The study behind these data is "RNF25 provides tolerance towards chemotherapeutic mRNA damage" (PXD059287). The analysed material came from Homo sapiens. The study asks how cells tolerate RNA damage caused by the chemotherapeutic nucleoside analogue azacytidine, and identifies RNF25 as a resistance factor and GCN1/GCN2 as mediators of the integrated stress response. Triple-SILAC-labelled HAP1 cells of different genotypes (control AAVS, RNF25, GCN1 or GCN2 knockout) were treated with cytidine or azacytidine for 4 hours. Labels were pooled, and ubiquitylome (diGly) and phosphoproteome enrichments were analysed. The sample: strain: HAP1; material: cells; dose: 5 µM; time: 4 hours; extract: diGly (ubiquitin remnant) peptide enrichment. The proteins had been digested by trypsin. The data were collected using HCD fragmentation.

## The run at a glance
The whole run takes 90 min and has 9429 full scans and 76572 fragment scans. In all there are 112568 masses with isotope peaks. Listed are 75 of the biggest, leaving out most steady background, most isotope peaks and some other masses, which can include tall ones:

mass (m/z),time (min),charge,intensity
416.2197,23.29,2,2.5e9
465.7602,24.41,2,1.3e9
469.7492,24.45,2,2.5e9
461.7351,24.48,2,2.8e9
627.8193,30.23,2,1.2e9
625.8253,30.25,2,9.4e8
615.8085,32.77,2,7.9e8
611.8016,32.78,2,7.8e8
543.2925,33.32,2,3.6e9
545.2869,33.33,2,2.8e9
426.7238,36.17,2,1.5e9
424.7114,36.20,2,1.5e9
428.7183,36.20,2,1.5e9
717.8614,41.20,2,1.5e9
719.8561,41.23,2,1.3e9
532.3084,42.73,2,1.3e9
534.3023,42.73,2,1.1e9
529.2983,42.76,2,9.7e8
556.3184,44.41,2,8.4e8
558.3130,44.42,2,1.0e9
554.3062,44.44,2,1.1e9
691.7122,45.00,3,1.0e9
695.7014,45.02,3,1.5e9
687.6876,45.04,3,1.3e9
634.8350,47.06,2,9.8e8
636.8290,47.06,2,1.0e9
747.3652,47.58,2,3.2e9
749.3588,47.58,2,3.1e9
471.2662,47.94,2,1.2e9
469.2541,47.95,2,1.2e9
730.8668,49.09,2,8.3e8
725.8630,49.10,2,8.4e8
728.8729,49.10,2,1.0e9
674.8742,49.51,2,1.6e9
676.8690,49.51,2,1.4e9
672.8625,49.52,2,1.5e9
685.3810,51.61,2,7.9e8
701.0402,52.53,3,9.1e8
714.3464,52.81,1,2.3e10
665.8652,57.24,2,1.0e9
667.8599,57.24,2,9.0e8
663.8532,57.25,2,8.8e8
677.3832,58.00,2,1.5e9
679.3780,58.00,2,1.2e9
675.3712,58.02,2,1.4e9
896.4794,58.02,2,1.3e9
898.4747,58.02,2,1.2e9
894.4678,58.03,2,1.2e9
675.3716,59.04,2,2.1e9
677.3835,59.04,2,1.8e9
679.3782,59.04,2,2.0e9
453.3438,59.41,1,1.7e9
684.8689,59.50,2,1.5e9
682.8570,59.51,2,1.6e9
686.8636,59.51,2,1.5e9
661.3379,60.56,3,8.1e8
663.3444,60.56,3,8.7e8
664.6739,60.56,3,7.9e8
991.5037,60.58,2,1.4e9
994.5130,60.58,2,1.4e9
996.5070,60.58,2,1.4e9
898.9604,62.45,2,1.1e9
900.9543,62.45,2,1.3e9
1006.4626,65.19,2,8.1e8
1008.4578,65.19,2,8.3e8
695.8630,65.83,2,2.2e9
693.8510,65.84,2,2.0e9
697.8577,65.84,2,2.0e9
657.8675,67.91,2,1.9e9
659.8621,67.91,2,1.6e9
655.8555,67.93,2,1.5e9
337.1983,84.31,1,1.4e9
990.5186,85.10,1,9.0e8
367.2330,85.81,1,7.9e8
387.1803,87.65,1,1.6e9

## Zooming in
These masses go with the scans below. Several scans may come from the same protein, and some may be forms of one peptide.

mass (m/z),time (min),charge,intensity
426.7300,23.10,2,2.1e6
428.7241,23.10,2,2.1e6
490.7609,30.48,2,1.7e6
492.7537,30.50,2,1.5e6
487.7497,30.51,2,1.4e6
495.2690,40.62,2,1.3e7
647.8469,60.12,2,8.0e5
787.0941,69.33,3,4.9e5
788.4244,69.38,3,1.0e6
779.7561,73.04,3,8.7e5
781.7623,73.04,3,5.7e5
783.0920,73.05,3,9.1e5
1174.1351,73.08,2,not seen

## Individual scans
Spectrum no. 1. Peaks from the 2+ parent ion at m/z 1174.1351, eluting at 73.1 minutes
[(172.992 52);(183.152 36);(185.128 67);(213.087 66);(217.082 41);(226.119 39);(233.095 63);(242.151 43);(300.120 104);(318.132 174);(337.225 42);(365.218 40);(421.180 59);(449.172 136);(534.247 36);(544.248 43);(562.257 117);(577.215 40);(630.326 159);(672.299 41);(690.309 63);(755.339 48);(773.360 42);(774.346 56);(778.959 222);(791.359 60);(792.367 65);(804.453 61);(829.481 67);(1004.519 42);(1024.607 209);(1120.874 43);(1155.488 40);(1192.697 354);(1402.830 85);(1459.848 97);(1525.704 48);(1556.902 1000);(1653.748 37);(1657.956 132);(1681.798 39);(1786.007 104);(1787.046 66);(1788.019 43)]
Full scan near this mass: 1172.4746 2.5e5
Interpreted peaks: 185.128 [y(1) +R[Label:13C(6)15N(4)]], 1024.607 [y(9)], 1192.697 [y(11) +PA], 1402.830 [y(13) +PL], 1459.848 [y(14) +G], 1556.902 [y(15) +P], 778.959 [y(15)++], 1657.956 [y(16) +T], 829.481 [y(16)++], 1786.007 [y(17) +Q], 217.082 [b(2) +TD], 318.132 [b(3) +T], 449.172 [b(4) +M], 562.257 [b(5) +I], 690.309 [b(6) +Q], 791.359 [b(7) +T], 300.120 [b(3)-H2O], 544.248 [b(5)-H2O], 672.299 [b(6)-H2O], 773.360 [b(7)-H2O], 774.346 [b(7)-NH3], 421.180 [a(4)], 226.119 [internal PQ], 233.095 [internal TM], 242.151 [internal IQ], 365.218 [internal PGPL]
Peptide call: TDTMIQTPGPLPAPQLTSTVLR[Label:13C(6)15N(4)]
ID confidence: 0.99
Other possibilities: none
Protein: Cohesin subunit SA-1 (STAG1, Q8WVM7)

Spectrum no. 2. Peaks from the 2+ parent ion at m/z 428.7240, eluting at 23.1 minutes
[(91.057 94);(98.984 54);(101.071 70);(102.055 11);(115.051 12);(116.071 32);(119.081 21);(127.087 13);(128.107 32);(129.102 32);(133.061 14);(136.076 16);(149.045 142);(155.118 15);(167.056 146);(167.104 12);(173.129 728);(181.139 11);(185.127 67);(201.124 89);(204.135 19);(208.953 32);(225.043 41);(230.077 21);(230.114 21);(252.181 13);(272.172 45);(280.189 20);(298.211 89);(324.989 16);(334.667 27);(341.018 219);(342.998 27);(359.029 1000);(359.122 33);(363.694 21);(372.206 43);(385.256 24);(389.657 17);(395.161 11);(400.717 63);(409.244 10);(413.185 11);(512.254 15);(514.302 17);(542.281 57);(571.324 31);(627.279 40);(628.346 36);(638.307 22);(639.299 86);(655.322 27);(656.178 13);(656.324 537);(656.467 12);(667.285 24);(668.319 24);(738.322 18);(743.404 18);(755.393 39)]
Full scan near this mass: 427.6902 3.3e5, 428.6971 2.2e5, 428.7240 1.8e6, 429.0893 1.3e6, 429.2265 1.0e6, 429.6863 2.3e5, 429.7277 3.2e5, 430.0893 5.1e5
Interpreted peaks: 185.127 [y(1) +R[Label:13C(6)15N(4)]], 298.211 [y(2) +L], 542.281 [y(4) +DE], 656.324 [y(5) +N], 755.393 [y(6) +V], 201.124 [b(2) +TV], 409.244 [y(3)-H2O], 639.299 [y(5)-NH3], 173.129 [a(2)], 359.122 [internal NDE], 102.055 [immonium E]
Peptide call: TVNDELR[Label:13C(6)15N(4)]
ID confidence: 0.99
Other possibilities: none
Protein: Protein EFR3 homolog A (EFR3A, Q14156)

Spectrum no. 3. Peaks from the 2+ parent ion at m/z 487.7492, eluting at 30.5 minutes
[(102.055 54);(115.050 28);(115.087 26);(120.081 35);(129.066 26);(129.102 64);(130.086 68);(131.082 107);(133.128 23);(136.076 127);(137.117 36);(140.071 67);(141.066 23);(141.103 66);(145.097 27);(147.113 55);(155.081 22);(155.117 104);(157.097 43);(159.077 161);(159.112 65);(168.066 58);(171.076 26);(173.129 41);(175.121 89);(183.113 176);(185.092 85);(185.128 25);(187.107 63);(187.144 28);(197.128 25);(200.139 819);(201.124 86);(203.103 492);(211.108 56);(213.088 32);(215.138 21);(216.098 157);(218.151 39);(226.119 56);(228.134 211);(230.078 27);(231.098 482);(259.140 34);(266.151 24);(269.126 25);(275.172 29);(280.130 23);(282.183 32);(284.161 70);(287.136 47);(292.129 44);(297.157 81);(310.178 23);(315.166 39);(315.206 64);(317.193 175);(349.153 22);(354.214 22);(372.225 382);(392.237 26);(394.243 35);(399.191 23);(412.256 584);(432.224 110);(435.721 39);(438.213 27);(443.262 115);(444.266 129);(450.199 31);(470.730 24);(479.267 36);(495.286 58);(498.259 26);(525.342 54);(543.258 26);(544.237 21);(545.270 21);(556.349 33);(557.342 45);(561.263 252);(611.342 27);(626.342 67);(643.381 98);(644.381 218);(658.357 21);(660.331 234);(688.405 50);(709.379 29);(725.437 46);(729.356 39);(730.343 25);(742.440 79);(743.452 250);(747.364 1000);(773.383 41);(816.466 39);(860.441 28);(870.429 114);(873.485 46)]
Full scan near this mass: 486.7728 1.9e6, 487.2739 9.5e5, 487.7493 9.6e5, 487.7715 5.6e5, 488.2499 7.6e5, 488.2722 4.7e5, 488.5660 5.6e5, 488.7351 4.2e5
Interpreted peaks: 175.121 [y(1) +R], 317.193 [y(3) +AA], 432.224 [y(4) +D], 561.263 [y(5) +E], 660.331 [y(6) +V], 747.364 [y(7) +S], 860.441 [y(8) +L], 228.134 [b(2) +NL], 315.166 [b(3) +S], 543.258 [y(5)-H2O], 544.237 [y(5)-NH3], 730.343 [y(7)-NH3], 211.108 [b(2)-NH3], 297.157 [b(3)-H2O], 200.139 [a(2)], 102.055 [immonium E]
Peptide call: NLSVEDAAR
ID confidence: 0.99
Other possibilities: none
Protein: Catalase (CAT, P04040)
Probable second peptide in the scan: TGGAYIPPAK (2+, m/z 487.77): 147.113 [y(1)], 159.077 [b(2)], 216.098 [b(3)], 218.151 [y(2)], 287.136 [b(4)], 315.206 [y(3)], 412.256 [y(4)], 450.199 [b(5)], 525.342 [y(5)], 688.405 [y(6)], 816.466 [y(8)], 873.485 [y(9)]

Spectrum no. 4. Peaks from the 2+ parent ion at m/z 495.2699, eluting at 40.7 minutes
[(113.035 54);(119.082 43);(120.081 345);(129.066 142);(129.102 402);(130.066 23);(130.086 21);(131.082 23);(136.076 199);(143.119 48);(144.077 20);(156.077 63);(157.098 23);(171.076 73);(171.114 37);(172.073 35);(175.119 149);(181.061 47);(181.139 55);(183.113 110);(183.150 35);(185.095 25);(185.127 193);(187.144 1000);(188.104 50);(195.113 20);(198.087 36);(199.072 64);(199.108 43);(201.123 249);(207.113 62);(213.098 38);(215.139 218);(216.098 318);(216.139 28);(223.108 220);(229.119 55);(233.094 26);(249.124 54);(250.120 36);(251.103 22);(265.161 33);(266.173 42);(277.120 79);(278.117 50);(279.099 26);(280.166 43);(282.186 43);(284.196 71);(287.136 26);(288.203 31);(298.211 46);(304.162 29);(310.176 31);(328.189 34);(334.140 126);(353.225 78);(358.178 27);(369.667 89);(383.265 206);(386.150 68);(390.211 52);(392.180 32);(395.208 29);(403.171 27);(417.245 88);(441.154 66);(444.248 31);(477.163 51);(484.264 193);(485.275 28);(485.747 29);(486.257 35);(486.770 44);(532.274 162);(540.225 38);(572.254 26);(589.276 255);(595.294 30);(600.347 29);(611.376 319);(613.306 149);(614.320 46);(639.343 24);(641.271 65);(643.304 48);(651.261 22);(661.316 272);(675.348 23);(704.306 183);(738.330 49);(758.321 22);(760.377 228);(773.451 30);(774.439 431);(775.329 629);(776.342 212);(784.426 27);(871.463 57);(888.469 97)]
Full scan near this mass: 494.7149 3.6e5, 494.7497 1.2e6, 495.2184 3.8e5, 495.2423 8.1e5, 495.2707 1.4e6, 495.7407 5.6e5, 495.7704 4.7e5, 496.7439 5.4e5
Interpreted peaks: 185.127 [y(1) +R[Label:13C(6)15N(4)]], 284.196 [y(2) +V], 383.265 [y(3) +V], 611.376 [y(5) +DI], 774.439 [y(6) +Y], 216.098 [b(2) +TN], 871.463 [y(7)-NH3], 198.087 [b(2)-H2O], 199.072 [b(2)-NH3], 477.163 [b(4)-NH3], 188.104 [a(2)], 328.189 [internal DIV], 392.180 [internal YDI], 136.076 [immonium Y]
Peptide call: TNYDIVVR[Label:13C(6)15N(4)]
ID confidence: 0.95
Other possibilities: none
Protein: Pumilio homolog 3 (PUM3, Q15397)

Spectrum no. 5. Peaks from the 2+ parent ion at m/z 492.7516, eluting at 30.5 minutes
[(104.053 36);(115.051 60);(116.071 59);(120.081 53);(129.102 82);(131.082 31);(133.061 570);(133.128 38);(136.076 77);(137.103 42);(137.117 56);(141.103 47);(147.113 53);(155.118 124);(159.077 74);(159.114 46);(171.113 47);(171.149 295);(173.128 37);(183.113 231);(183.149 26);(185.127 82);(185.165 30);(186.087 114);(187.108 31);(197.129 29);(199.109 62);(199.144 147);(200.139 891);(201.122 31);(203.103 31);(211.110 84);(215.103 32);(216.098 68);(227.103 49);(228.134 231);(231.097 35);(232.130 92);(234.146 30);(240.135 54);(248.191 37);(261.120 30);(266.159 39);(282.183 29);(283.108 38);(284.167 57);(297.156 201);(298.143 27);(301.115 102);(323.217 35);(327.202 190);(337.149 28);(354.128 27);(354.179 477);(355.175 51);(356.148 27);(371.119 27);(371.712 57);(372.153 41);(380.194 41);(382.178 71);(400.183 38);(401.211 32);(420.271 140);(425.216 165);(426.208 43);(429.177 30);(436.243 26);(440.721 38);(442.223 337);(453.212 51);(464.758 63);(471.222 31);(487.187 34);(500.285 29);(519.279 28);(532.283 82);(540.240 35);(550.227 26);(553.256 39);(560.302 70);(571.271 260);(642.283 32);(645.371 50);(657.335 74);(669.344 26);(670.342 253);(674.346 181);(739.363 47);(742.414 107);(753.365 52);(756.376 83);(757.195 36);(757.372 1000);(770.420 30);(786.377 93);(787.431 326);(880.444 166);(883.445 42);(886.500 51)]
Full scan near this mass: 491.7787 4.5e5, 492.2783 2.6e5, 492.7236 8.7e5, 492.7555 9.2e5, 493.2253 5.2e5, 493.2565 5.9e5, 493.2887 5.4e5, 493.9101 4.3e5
Compared with scan 3, the neutral mass is about 10.00 Da heavier. Recurring here: that scan's b(2). Shifted by that mass: scan 3's y(1) to 185.127, y(3) to 327.202, y(5) to 571.271, y(6) to 670.342, y(7) to 757.372.
Interpreted peaks: 185.127 [y(1) +R[Label:13C(6)15N(4)]], 327.202 [y(3) +AA], 571.271 [y(5) +ED], 670.342 [y(6) +V], 757.372 [y(7) +S], 228.134 [b(2) +NL], 553.256 [y(5)-H2O], 739.363 [y(7)-H2O], 211.110 [b(2)-NH3], 297.156 [b(3)-H2O], 298.143 [b(3)-NH3], 200.139 [a(2)]
Peptide call: NLSVEDAAR[Label:13C(6)15N(4)]
ID confidence: 0.99
Other possibilities: none
Protein: Catalase (CAT, P04040)

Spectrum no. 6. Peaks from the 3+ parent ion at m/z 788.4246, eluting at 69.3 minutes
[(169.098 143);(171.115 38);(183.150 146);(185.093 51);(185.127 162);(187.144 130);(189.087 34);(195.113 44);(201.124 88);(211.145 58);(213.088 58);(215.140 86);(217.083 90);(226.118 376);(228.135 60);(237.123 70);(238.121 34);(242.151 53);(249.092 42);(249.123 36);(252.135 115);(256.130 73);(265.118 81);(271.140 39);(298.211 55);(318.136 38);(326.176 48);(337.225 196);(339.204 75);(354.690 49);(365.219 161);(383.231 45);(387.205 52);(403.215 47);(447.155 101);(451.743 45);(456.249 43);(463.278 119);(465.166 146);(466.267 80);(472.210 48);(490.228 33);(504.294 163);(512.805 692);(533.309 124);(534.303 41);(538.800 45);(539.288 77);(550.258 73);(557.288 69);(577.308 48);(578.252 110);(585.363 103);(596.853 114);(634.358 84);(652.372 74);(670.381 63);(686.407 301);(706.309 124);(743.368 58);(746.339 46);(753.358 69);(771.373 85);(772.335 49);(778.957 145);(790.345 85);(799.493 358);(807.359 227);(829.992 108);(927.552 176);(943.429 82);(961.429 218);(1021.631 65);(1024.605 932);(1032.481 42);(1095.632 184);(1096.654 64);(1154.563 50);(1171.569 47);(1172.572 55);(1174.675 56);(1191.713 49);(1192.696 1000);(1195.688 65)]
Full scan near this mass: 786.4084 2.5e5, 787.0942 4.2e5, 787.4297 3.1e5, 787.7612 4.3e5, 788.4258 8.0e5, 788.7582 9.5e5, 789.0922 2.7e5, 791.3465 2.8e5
Relative to scan 1, this peptide measures about 16.00 Da heavier. The peaks in common include that scan's b(2), y(1), y(9), y(11) and y(15)++. Moved by the same mass: scan 1's b(4) to 465.166, b(5) to 578.252, b(6) to 706.309, b(7) to 807.359.
Interpreted peaks: 185.127 [y(1) +R[Label:13C(6)15N(4)]], 298.211 [y(2) +L], 585.363 [y(5) +STV], 686.407 [y(6) +T], 799.493 [y(7) +L], 927.552 [y(8) +Q], 1024.605 [y(9) +P], 512.805 [y(9)++], 1095.632 [y(10) +A], 1192.696 [y(11) +P], 596.853 [y(11)++], 778.957 [y(15)++], 217.083 [b(2) +TD], 465.166 [b(4) +TM[Oxidation]], 578.252 [b(5) +I], 706.309 [b(6) +Q], 807.359 [b(7) +T], 961.429 [b(9) +PG], 1171.569 [b(11) +PL], 504.294 [y(9)-NH3++], 1174.675 [y(11)-H2O], 447.155 [b(4)-H2O], 943.429 [b(9)-H2O], 189.087 [a(2)], 550.258 [a(5)], 169.098 [internal PA], 183.150 [internal PL-CO], 187.144 [internal LT-CO], 201.124 [internal TV], 211.145 [internal PL], 215.140 [internal LT], 226.118 [internal PQ], 238.121 [internal TPG-H2O], 242.151 [internal IQ], 249.092 [internal TM[Oxidation]], 252.135 [internal PGP], 256.130 [internal TPG], 339.204 [internal PQL], 365.219 [internal PGPL], 533.309 [internal PGPLPA], 1172.572 [b(11) iso1]
Peptide call: TDTM[Oxidation]IQTPGPLPAPQLTSTVLR[Label:13C(6)15N(4)]
ID confidence: 0.99
Other possibilities: none
Protein: Cohesin subunit SA-1 (STAG1, Q8WVM7)

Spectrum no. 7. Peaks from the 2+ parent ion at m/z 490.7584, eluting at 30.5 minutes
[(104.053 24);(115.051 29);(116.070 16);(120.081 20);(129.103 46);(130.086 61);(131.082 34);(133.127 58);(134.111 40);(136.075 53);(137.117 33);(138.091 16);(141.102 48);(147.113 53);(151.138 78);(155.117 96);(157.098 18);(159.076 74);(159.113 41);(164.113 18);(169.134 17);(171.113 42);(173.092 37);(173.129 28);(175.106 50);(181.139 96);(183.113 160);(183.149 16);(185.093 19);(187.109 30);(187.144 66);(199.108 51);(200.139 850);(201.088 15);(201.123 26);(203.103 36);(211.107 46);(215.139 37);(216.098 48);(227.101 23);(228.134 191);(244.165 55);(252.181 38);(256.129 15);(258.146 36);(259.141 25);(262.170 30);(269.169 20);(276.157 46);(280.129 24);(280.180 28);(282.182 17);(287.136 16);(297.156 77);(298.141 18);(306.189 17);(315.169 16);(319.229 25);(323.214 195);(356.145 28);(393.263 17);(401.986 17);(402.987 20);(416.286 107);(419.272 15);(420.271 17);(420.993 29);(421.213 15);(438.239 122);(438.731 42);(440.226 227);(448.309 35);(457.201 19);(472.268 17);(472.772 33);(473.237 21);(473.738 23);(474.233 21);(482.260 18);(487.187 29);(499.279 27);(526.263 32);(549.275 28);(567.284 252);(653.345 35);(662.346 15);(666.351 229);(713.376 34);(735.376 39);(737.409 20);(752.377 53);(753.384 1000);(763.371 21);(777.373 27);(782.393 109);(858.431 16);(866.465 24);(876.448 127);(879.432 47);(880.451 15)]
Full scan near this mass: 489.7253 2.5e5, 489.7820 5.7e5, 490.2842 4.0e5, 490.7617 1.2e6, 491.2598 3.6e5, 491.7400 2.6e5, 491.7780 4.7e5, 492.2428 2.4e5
Compared with scan 3, this peptide measures about 6.02 Da heavier. The peaks in common include that scan's b(2) and b(3). Shifted by that mass: that scan's y(1) to 181.139, y(3) to 323.214, y(4) to 438.239, y(5) to 567.284, y(6) to 666.351.
Interpreted peaks: 181.139 [y(1) +R[Label:13C(6)]], 323.214 [y(3) +AA], 438.239 [y(4) +D], 567.284 [y(5) +E], 666.351 [y(6) +V], 753.384 [y(7) +S], 866.465 [y(8) +L], 228.134 [b(2) +NL], 315.169 [b(3) +S], 164.113 [y(1)-NH3], 306.189 [y(3)-NH3], 421.213 [y(4)-NH3], 549.275 [y(5)-H2O], 735.376 [y(7)-H2O], 211.107 [b(2)-NH3], 297.156 [b(3)-H2O], 298.141 [b(3)-NH3], 200.139 [a(2)], 159.113 [internal SV-CO], 173.129 [internal LS-CO], 183.113 [internal LS-H2O], 187.109 [internal SV], 201.123 [internal LS]
Peptide call: NLSVEDAAR[Label:13C(6)]
ID confidence: 0.99
Other possibilities: none
Protein: Catalase (CAT, P04040)

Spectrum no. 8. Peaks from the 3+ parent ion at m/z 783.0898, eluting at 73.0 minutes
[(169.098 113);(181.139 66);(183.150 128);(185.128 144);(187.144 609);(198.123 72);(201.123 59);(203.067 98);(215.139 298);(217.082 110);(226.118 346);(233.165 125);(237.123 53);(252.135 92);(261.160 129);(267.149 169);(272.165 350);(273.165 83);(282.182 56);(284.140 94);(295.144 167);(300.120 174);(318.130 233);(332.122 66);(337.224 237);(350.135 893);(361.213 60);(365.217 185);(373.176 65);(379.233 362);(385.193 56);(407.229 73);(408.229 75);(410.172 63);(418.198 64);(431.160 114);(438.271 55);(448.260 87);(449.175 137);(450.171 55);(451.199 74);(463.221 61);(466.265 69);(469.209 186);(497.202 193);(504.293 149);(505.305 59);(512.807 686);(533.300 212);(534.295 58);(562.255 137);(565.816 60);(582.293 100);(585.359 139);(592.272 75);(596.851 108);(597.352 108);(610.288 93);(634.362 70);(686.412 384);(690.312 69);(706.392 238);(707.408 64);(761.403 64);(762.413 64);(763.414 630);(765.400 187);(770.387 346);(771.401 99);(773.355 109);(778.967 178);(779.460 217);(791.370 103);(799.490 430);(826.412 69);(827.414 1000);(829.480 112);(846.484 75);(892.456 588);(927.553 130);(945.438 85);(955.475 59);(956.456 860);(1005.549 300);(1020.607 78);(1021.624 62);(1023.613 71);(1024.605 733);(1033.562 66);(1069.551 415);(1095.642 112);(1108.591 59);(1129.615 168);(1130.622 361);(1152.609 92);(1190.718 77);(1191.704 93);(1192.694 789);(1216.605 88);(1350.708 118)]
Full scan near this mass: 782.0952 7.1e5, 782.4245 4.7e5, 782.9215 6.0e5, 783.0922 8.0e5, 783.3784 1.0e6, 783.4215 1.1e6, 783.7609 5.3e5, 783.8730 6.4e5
Same neutral mass as scan 1, at another charge and at about the same time. Shared peaks include that scan's b(4), b(5), b(6), b(7), y(1), y(9), y(11) and y(16)++.
Interpreted peaks: 185.128 [y(1) +R[Label:13C(6)15N(4)]], 585.359 [y(5)], 686.412 [y(6) +T], 799.490 [y(7) +L], 927.553 [y(8) +Q], 1024.605 [y(9) +P], 512.807 [y(9)++], 1095.642 [y(10) +A], 1192.694 [y(11) +P], 596.851 [y(11)++], 829.480 [y(16)++], 217.082 [b(2) +TD], 318.130 [b(3) +T], 449.175 [b(4) +M], 562.255 [b(5) +I], 690.312 [b(6) +Q], 791.370 [b(7) +T], 945.438 [b(9) +PG], 504.293 [y(9)-NH3++], 300.120 [b(3)-H2O], 431.160 [b(4)-H2O], 773.355 [b(7)-H2O], 252.135 [internal PGP], 282.182 [internal LPA], 365.217 [internal PGPL], 379.233 [internal PLPA], 597.352 [y(11)++ iso1]
Peptide call: TDTMIQTPGPLPAPQLTSTVLR[Label:13C(6)15N(4)]
ID confidence: 0.99
Other possibilities: none
Protein: Cohesin subunit SA-1 (STAG1, Q8WVM7)

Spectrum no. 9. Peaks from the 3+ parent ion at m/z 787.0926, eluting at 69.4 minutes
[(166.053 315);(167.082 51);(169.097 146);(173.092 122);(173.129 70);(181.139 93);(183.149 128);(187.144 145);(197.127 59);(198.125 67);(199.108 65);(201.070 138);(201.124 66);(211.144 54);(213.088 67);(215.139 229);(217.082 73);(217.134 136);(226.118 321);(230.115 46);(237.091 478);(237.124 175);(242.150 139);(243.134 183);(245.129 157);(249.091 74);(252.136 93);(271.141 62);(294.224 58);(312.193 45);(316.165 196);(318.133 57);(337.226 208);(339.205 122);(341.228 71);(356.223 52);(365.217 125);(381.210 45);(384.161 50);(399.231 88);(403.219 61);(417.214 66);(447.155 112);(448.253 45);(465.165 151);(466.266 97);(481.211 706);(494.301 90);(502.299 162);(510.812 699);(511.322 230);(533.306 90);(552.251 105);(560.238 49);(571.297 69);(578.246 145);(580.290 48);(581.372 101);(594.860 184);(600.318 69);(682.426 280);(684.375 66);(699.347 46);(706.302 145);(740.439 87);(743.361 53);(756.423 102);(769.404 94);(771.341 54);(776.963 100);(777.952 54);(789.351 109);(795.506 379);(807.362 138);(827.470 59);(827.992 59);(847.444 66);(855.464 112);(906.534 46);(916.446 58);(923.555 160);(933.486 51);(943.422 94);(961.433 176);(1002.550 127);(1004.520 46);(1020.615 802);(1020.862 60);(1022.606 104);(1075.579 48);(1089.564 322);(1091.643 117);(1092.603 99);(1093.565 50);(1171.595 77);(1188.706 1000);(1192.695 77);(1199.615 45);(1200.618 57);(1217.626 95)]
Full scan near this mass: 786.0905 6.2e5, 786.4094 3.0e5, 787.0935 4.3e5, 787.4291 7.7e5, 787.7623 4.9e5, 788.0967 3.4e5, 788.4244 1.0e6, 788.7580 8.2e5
Compared with scan 6, this peptide measures about 4.00 Da lighter. The peaks in common include scan 6's b(2), b(4), b(5), b(6), b(7) and b(9). Shifted by that mass: that scan's y(2) to 294.224, y(5) to 581.372, y(6) to 682.426, y(7) to 795.506, y(8) to 923.555.
Interpreted peaks: 181.139 [y(1) +R[Label:13C(6)]], 294.224 [y(2) +L], 581.372 [y(5) +STV], 682.426 [y(6) +T], 795.506 [y(7) +L], 923.555 [y(8) +Q], 1020.615 [y(9) +P], 510.812 [y(9)++], 1091.643 [y(10) +A], 1188.706 [y(11) +P], 594.860 [y(11)++], 776.963 [y(15)++], 217.082 [b(2) +TD], 318.133 [b(3) +T], 465.165 [b(4) +M[Oxidation]], 578.246 [b(5) +I], 706.302 [b(6) +Q], 807.362 [b(7) +T], 961.433 [b(9) +PG], 906.534 [y(8)-NH3], 502.299 [y(9)-NH3++], 447.155 [b(4)-H2O], 560.238 [b(5)-H2O], 743.361 [b(7)-CH4SO], 789.351 [b(7)-H2O], 943.422 [b(9)-H2O], 252.136 [internal PGP], 339.205 [internal PQL], 365.217 [internal PGPL], 403.219 [internal LTST], 533.306 [internal PGPLPA]
Peptide call: TDTM[Oxidation]IQTPGPLPAPQLTSTVLR[Label:13C(6)]
ID confidence: 0.99
Other possibilities: none
Protein: Cohesin subunit SA-1 (STAG1, Q8WVM7)

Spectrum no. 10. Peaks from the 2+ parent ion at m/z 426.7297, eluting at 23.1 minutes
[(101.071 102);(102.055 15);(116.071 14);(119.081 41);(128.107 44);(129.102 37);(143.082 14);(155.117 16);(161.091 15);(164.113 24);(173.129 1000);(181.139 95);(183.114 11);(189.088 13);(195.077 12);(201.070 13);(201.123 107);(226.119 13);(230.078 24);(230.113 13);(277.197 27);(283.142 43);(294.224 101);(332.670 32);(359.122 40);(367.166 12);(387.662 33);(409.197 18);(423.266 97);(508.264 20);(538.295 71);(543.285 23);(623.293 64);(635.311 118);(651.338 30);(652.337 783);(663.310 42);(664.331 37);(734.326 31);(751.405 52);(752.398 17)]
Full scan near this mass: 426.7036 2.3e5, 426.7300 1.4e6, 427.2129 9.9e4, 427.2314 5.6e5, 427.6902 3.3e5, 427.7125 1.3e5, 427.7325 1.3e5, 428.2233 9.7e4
Relative to scan 2, this peptide measures about 3.99 Da lighter. The peaks in common include scan 2's b(2). Shifted by that mass: scan 2's y(1) to 181.139, y(2) to 294.224, y(4) to 538.295, y(5) to 652.337, y(6) to 751.405.
Interpreted peaks: 181.139 [y(1) +R[Label:13C(6)]], 294.224 [y(2) +L], 423.266 [y(3) +E], 538.295 [y(4) +D], 652.337 [y(5) +N], 751.405 [y(6) +V], 201.123 [b(2) +TV], 164.113 [y(1)-NH3], 277.197 [y(2)-NH3], 635.311 [y(5)-NH3], 183.114 [b(2)-H2O], 173.129 [a(2)], 230.078 [internal ND], 359.122 [internal NDE], 102.055 [immonium E]
Peptide call: TVNDELR[Label:13C(6)]
ID confidence: 0.99
Other possibilities: none
Protein: Protein EFR3 homolog A (EFR3A, Q14156)

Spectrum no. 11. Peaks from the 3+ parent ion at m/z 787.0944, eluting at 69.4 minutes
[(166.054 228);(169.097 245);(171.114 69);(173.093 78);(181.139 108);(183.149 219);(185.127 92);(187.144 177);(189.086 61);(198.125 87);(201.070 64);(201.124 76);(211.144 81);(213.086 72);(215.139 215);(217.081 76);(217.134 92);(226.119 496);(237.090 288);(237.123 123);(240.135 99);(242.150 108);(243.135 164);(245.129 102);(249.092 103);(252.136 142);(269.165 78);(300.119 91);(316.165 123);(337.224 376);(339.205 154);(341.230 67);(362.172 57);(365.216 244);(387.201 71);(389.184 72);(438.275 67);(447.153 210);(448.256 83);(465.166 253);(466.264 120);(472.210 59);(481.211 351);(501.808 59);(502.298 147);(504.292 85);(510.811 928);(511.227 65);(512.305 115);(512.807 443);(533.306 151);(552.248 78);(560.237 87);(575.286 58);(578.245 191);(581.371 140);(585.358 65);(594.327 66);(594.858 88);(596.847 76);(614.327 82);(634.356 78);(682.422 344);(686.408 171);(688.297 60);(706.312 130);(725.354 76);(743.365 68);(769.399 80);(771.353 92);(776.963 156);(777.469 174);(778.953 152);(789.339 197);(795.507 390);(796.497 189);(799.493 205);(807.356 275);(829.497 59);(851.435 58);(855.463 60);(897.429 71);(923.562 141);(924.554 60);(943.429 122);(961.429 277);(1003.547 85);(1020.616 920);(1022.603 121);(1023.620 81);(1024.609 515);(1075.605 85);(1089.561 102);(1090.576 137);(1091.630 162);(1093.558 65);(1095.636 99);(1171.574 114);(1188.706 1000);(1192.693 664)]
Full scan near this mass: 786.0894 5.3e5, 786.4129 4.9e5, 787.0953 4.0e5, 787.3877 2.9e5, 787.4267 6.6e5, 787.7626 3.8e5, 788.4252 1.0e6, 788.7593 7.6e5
The same precursor as scan 9 and at about the same time. Shared peaks include that scan's y(6), y(7), y(8), y(9), y(9)++, y(11), y(11)++ and y(15)++.
Interpreted peaks: 181.139 [y(1) +R[Label:13C(6)]], 581.371 [y(5)], 682.422 [y(6) +T], 795.507 [y(7) +L], 923.562 [y(8) +Q], 1020.616 [y(9) +P], 510.811 [y(9)++], 1188.706 [y(11) +PA], 594.858 [y(11)++], 776.963 [y(15)++], 217.081 [b(2) +TD], 465.166 [b(4) +TM[Oxidation]], 578.245 [b(5) +I], 706.312 [b(6) +Q], 807.356 [b(7) +T], 961.429 [b(9) +PG], 1171.574 [b(11) +PL], 501.808 [y(9)-H2O++], 502.298 [y(9)-NH3++], 300.119 [b(3)-H2O], 447.153 [b(4)-H2O], 560.237 [b(5)-H2O], 688.297 [b(6)-H2O], 789.339 [b(7)-H2O], 897.429 [b(9)-CH4SO], 943.429 [b(9)-H2O], 189.086 [a(2)], 252.136 [internal PGP], 339.205 [internal PQL], 362.172 [internal TM[Oxidation]I], 365.216 [internal PGPL], 389.184 [internal M[Oxidation]IQ], 533.306 [internal PGPLPA], 777.469 [y(15)++ iso1]
Peptide call: TDTM[Oxidation]IQTPGPLPAPQLTSTVLR[Label:13C(6)]
ID confidence: 0.99
Other possibilities: none
Protein: Cohesin subunit SA-1 (STAG1, Q8WVM7)

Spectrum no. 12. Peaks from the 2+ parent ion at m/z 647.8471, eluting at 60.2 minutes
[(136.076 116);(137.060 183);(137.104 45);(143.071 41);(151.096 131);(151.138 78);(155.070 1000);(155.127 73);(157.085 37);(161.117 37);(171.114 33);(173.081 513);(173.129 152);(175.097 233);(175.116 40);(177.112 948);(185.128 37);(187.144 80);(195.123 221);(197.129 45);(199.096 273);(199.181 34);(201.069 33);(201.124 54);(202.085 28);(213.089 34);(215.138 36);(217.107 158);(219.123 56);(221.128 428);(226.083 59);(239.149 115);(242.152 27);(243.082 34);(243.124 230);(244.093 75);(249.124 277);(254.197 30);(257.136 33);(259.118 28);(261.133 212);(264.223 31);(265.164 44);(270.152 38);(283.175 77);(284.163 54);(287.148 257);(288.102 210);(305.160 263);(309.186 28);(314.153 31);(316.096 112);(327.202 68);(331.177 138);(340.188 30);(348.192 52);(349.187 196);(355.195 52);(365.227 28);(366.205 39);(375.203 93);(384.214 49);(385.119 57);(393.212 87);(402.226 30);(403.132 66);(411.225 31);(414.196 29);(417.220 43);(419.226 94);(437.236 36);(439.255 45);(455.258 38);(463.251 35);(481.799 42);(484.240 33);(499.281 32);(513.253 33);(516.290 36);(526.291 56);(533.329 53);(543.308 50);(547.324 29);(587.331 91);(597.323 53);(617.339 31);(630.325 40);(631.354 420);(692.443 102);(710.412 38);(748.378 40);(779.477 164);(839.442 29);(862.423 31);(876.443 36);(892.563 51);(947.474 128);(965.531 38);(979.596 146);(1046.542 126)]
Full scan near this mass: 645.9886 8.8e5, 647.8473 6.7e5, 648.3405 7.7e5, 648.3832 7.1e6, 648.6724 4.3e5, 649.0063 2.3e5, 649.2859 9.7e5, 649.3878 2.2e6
Interpreted peaks: 155.127 [y(1) +K[+8.0142]], 254.197 [y(2) +V], 692.443 [y(6)], 779.477 [y(7) +S], 892.563 [y(8) +I], 979.596 [y(9) +S], 316.096 [b(2) +SC[+125.0477]], 403.132 [b(3) +S], 365.227 [y(3)-H2O], 366.205 [y(3)-NH3], 385.119 [b(3)-H2O], 288.102 [a(2)]
Peptide call: SC[+125.0477]SISPVLEVK[+8.0142]
ID confidence: 0.55
Other possibilities: something else (0.45)
Protein: SH3 domain-binding protein 4 (SH3BP4, Q9P0V3), if the peptide is right

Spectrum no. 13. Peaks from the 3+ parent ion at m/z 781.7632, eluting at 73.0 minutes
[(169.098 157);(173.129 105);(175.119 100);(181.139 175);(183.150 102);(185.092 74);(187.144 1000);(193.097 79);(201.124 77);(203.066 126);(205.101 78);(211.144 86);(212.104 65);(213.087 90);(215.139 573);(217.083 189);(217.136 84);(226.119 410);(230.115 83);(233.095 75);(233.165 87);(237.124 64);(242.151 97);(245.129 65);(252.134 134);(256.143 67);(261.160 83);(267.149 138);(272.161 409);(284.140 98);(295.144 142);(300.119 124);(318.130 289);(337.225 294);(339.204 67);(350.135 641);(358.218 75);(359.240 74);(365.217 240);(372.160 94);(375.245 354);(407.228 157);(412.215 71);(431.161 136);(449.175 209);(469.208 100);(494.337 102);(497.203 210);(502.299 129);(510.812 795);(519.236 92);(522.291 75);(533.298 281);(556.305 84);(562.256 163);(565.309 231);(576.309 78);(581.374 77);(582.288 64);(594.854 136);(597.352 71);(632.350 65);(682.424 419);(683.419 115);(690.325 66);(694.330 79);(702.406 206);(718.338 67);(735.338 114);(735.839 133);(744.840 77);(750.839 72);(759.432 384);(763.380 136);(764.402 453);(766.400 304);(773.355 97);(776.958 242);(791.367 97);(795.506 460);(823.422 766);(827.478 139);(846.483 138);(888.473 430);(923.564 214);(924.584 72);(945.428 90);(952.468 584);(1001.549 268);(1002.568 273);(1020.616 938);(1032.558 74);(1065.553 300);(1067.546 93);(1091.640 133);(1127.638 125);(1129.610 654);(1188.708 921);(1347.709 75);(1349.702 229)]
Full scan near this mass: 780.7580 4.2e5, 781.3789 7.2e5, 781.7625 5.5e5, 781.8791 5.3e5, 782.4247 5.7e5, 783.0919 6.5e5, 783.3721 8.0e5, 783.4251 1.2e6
Compared with scan 9, this peptide measures about 15.99 Da lighter. Recurring here: scan 9's y(7), y(8), y(9), y(9)++, y(10), y(11), y(11)++ and y(15)++. Shifted by that mass: that scan's b(4) to 449.175, b(5) to 562.256, b(6) to 690.325, b(7) to 791.367, b(9) to 945.428.
Interpreted peaks: 181.139 [y(1) +R[Label:13C(6)]], 494.337 [y(4) +TVL], 581.374 [y(5) +S], 682.424 [y(6) +T], 795.506 [y(7) +L], 923.564 [y(8) +Q], 1020.616 [y(9) +P], 510.812 [y(9)++], 1091.640 [y(10) +A], 1188.708 [y(11) +P], 594.854 [y(11)++], 776.958 [y(15)++], 827.478 [y(16)++ +T], 217.083 [b(2) +TD], 318.130 [b(3) +T], 449.175 [b(4) +M], 562.256 [b(5) +I], 690.325 [b(6) +Q], 791.367 [b(7) +T], 945.428 [b(9) +PG], 502.299 [y(9)-NH3++], 300.119 [b(3)-H2O], 431.161 [b(4)-H2O], 773.355 [b(7)-H2O], 252.134 [internal PGP], 339.204 [internal PQL], 365.217 [internal PGPL]
Peptide call: TDTMIQTPGPLPAPQLTSTVLR[Label:13C(6)]
ID confidence: 0.99
Other possibilities: none
Protein: Cohesin subunit SA-1 (STAG1, Q8WVM7)

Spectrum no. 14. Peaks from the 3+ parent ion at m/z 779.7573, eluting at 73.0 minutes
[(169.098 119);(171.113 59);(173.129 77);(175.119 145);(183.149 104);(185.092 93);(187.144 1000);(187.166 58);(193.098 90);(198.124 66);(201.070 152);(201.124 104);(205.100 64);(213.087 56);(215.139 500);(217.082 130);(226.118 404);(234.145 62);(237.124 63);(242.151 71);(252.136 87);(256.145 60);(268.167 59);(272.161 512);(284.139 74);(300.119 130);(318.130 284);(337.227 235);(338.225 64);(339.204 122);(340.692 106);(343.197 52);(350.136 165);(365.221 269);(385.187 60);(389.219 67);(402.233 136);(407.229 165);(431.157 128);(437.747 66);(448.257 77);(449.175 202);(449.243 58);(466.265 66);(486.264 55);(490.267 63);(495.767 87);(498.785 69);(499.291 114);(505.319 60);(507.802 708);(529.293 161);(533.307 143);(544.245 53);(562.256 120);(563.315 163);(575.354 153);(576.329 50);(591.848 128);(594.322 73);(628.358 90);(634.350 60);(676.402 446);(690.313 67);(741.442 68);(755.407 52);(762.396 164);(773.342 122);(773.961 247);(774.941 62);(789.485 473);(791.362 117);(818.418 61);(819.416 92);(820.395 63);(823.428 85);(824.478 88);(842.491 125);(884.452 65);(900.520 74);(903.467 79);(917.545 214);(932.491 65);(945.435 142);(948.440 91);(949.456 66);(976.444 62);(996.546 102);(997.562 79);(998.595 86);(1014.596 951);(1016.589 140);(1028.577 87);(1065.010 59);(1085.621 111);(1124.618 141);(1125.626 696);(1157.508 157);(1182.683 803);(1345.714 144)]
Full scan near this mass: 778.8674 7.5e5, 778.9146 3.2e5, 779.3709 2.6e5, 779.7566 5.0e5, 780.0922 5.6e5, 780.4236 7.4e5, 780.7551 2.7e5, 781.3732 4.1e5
Compared with scan 13, the neutral mass is about 6.02 Da lighter. Shared peaks include scan 13's b(2), b(3), b(4), b(5), b(6), b(7) and b(9). Shifted by that mass: that scan's y(1) to 175.119, y(5) to 575.354, y(6) to 676.402, y(7) to 789.485, y(8) to 917.545.
Interpreted peaks: 175.119 [y(1) +R], 575.354 [y(5)], 676.402 [y(6) +T], 789.485 [y(7) +L], 917.545 [y(8) +Q], 1014.596 [y(9) +P], 507.802 [y(9)++], 1182.683 [y(11) +PA], 591.848 [y(11)++], 824.478 [y(16)++], 217.082 [b(2) +TD], 318.130 [b(3) +T], 449.175 [b(4) +M], 562.256 [b(5) +I], 690.313 [b(6) +Q], 791.362 [b(7) +T], 945.435 [b(9) +PG], 900.520 [y(8)-NH3], 997.562 [y(9)-NH3], 499.291 [y(9)-NH3++], 300.119 [b(3)-H2O], 431.157 [b(4)-H2O], 544.245 [b(5)-H2O], 252.136 [internal PGP], 268.167 [internal GPL], 339.204 [internal PQL], 343.197 [internal IQT], 365.221 [internal PGPL], 533.307 [internal PGPLPA]
Peptide call: TDTMIQTPGPLPAPQLTSTVLR
ID confidence: 0.99
Other possibilities: none
Protein: Cohesin subunit SA-1 (STAG1, Q8WVM7)

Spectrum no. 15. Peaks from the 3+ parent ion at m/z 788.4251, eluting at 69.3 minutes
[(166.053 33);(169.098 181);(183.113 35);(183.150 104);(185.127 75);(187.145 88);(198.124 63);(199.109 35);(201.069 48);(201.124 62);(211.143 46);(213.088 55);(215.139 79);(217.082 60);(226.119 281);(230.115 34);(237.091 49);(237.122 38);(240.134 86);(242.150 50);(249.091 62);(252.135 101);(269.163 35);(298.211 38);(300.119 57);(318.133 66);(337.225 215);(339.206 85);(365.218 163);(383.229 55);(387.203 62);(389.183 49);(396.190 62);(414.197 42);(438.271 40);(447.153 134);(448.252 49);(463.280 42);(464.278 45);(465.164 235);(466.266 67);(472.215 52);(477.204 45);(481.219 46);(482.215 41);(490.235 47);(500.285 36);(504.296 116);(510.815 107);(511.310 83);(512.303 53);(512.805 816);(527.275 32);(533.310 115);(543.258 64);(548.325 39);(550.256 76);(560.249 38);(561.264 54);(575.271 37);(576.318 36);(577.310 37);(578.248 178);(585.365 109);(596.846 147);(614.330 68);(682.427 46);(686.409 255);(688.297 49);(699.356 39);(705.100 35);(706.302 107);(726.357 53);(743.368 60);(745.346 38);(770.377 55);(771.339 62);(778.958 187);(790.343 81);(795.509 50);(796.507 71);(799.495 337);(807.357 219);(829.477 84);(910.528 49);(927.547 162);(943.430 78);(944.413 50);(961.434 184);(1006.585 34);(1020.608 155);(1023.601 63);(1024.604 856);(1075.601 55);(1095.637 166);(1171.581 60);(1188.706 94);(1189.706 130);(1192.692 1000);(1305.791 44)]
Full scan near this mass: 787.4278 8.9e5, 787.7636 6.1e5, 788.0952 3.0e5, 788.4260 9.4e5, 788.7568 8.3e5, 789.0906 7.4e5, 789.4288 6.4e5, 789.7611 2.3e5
Same precursor as scan 6 and at about the same time. Shared peaks include scan 6's y(7), y(8), y(9), y(9)++, y(10), y(11), y(11)++ and y(15)++.
Interpreted peaks: 185.127 [y(1) +R[Label:13C(6)15N(4)]], 298.211 [y(2) +L], 585.365 [y(5) +STV], 686.409 [y(6) +T], 799.495 [y(7) +L], 927.547 [y(8) +Q], 464.278 [y(8)++], 1024.604 [y(9) +P], 512.805 [y(9)++], 1095.637 [y(10) +A], 548.325 [y(10)++], 1192.692 [y(11) +P], 596.846 [y(11)++], 1305.791 [y(12) +L], 778.958 [y(15)++ +PGP], 829.477 [y(16)++ +T], 217.082 [b(2) +TD], 318.133 [b(3) +T], 465.164 [b(4) +M[Oxidation]], 578.248 [b(5) +I], 706.302 [b(6) +Q], 807.357 [b(7) +T], 961.434 [b(9) +PG], 1171.581 [b(11) +PL], 910.528 [y(8)-NH3], 1006.585 [y(9)-H2O], 504.296 [y(9)-NH3++], 300.119 [b(3)-H2O], 447.153 [b(4)-H2O], 560.249 [b(5)-H2O], 688.297 [b(6)-H2O], 790.343 [b(7)-NH3], 943.430 [b(9)-H2O], 944.413 [b(9)-NH3], 550.256 [a(5)], 169.098 [internal PA], 183.113 [internal TV-H2O], 183.150 [internal PL-CO], 187.145 [internal LT-CO], 198.124 [internal PQ-CO], 199.109 [internal TP], 201.124 [internal TV], 211.143 [internal PL], 215.139 [internal LT], 226.119 [internal PQ], 230.115 [internal QT], 242.150 [internal IQ], 249.091 [internal TM[Oxidation]], 252.135 [internal PGP], 339.206 [internal PQL], 365.218 [internal PGPL], 389.183 [internal M[Oxidation]IQ], 477.204 [internal DTM[Oxidation]I], 490.235 [internal TM[Oxidation]IQ], 533.310 [internal PGPLPA]
Peptide call: TDTM[Oxidation]IQTPGPLPAPQLTSTVLR[Label:13C(6)15N(4)]
ID confidence: 0.99
Other possibilities: none
Protein: Cohesin subunit SA-1 (STAG1, Q8WVM7)

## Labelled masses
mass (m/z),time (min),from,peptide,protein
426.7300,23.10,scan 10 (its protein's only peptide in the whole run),TVNDELR[Label:13C(6)],EFR3A (rests on one peptide)
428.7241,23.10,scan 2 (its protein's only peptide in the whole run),TVNDELR[Label:13C(6)15N(4)],EFR3A (rests on one peptide)
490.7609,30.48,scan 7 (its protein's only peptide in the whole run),NLSVEDAAR[Label:13C(6)],CAT (rests on one peptide)
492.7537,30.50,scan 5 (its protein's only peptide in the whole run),NLSVEDAAR[Label:13C(6)15N(4)],CAT (rests on one peptide)
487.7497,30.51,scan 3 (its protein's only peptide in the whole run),NLSVEDAAR,CAT (rests on one peptide)
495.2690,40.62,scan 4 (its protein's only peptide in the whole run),TNYDIVVR[Label:13C(6)15N(4)],PUM3 (rests on one peptide)
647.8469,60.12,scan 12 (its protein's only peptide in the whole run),SC[+125.0477]SISPVLEVK[+8.0142] (uncertain),"SH3BP4, if the peptide is right (rests on one peptide)"
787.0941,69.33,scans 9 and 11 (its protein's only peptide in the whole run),TDTM[Oxidation]IQTPGPLPAPQLTSTVLR[Label:13C(6)],STAG1 (rests on one peptide)
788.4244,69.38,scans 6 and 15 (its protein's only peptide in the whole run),TDTM[Oxidation]IQTPGPLPAPQLTSTVLR[Label:13C(6)15N(4)],STAG1 (rests on one peptide)
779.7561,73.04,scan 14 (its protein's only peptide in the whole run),TDTMIQTPGPLPAPQLTSTVLR,STAG1 (rests on one peptide)
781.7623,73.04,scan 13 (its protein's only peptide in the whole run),TDTMIQTPGPLPAPQLTSTVLR[Label:13C(6)],STAG1 (rests on one peptide)
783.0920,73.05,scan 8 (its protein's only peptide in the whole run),TDTMIQTPGPLPAPQLTSTVLR[Label:13C(6)15N(4)],STAG1 (rests on one peptide)
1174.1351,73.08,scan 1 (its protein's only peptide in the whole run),TDTMIQTPGPLPAPQLTSTVLR[Label:13C(6)15N(4)],STAG1 (rests on one peptide)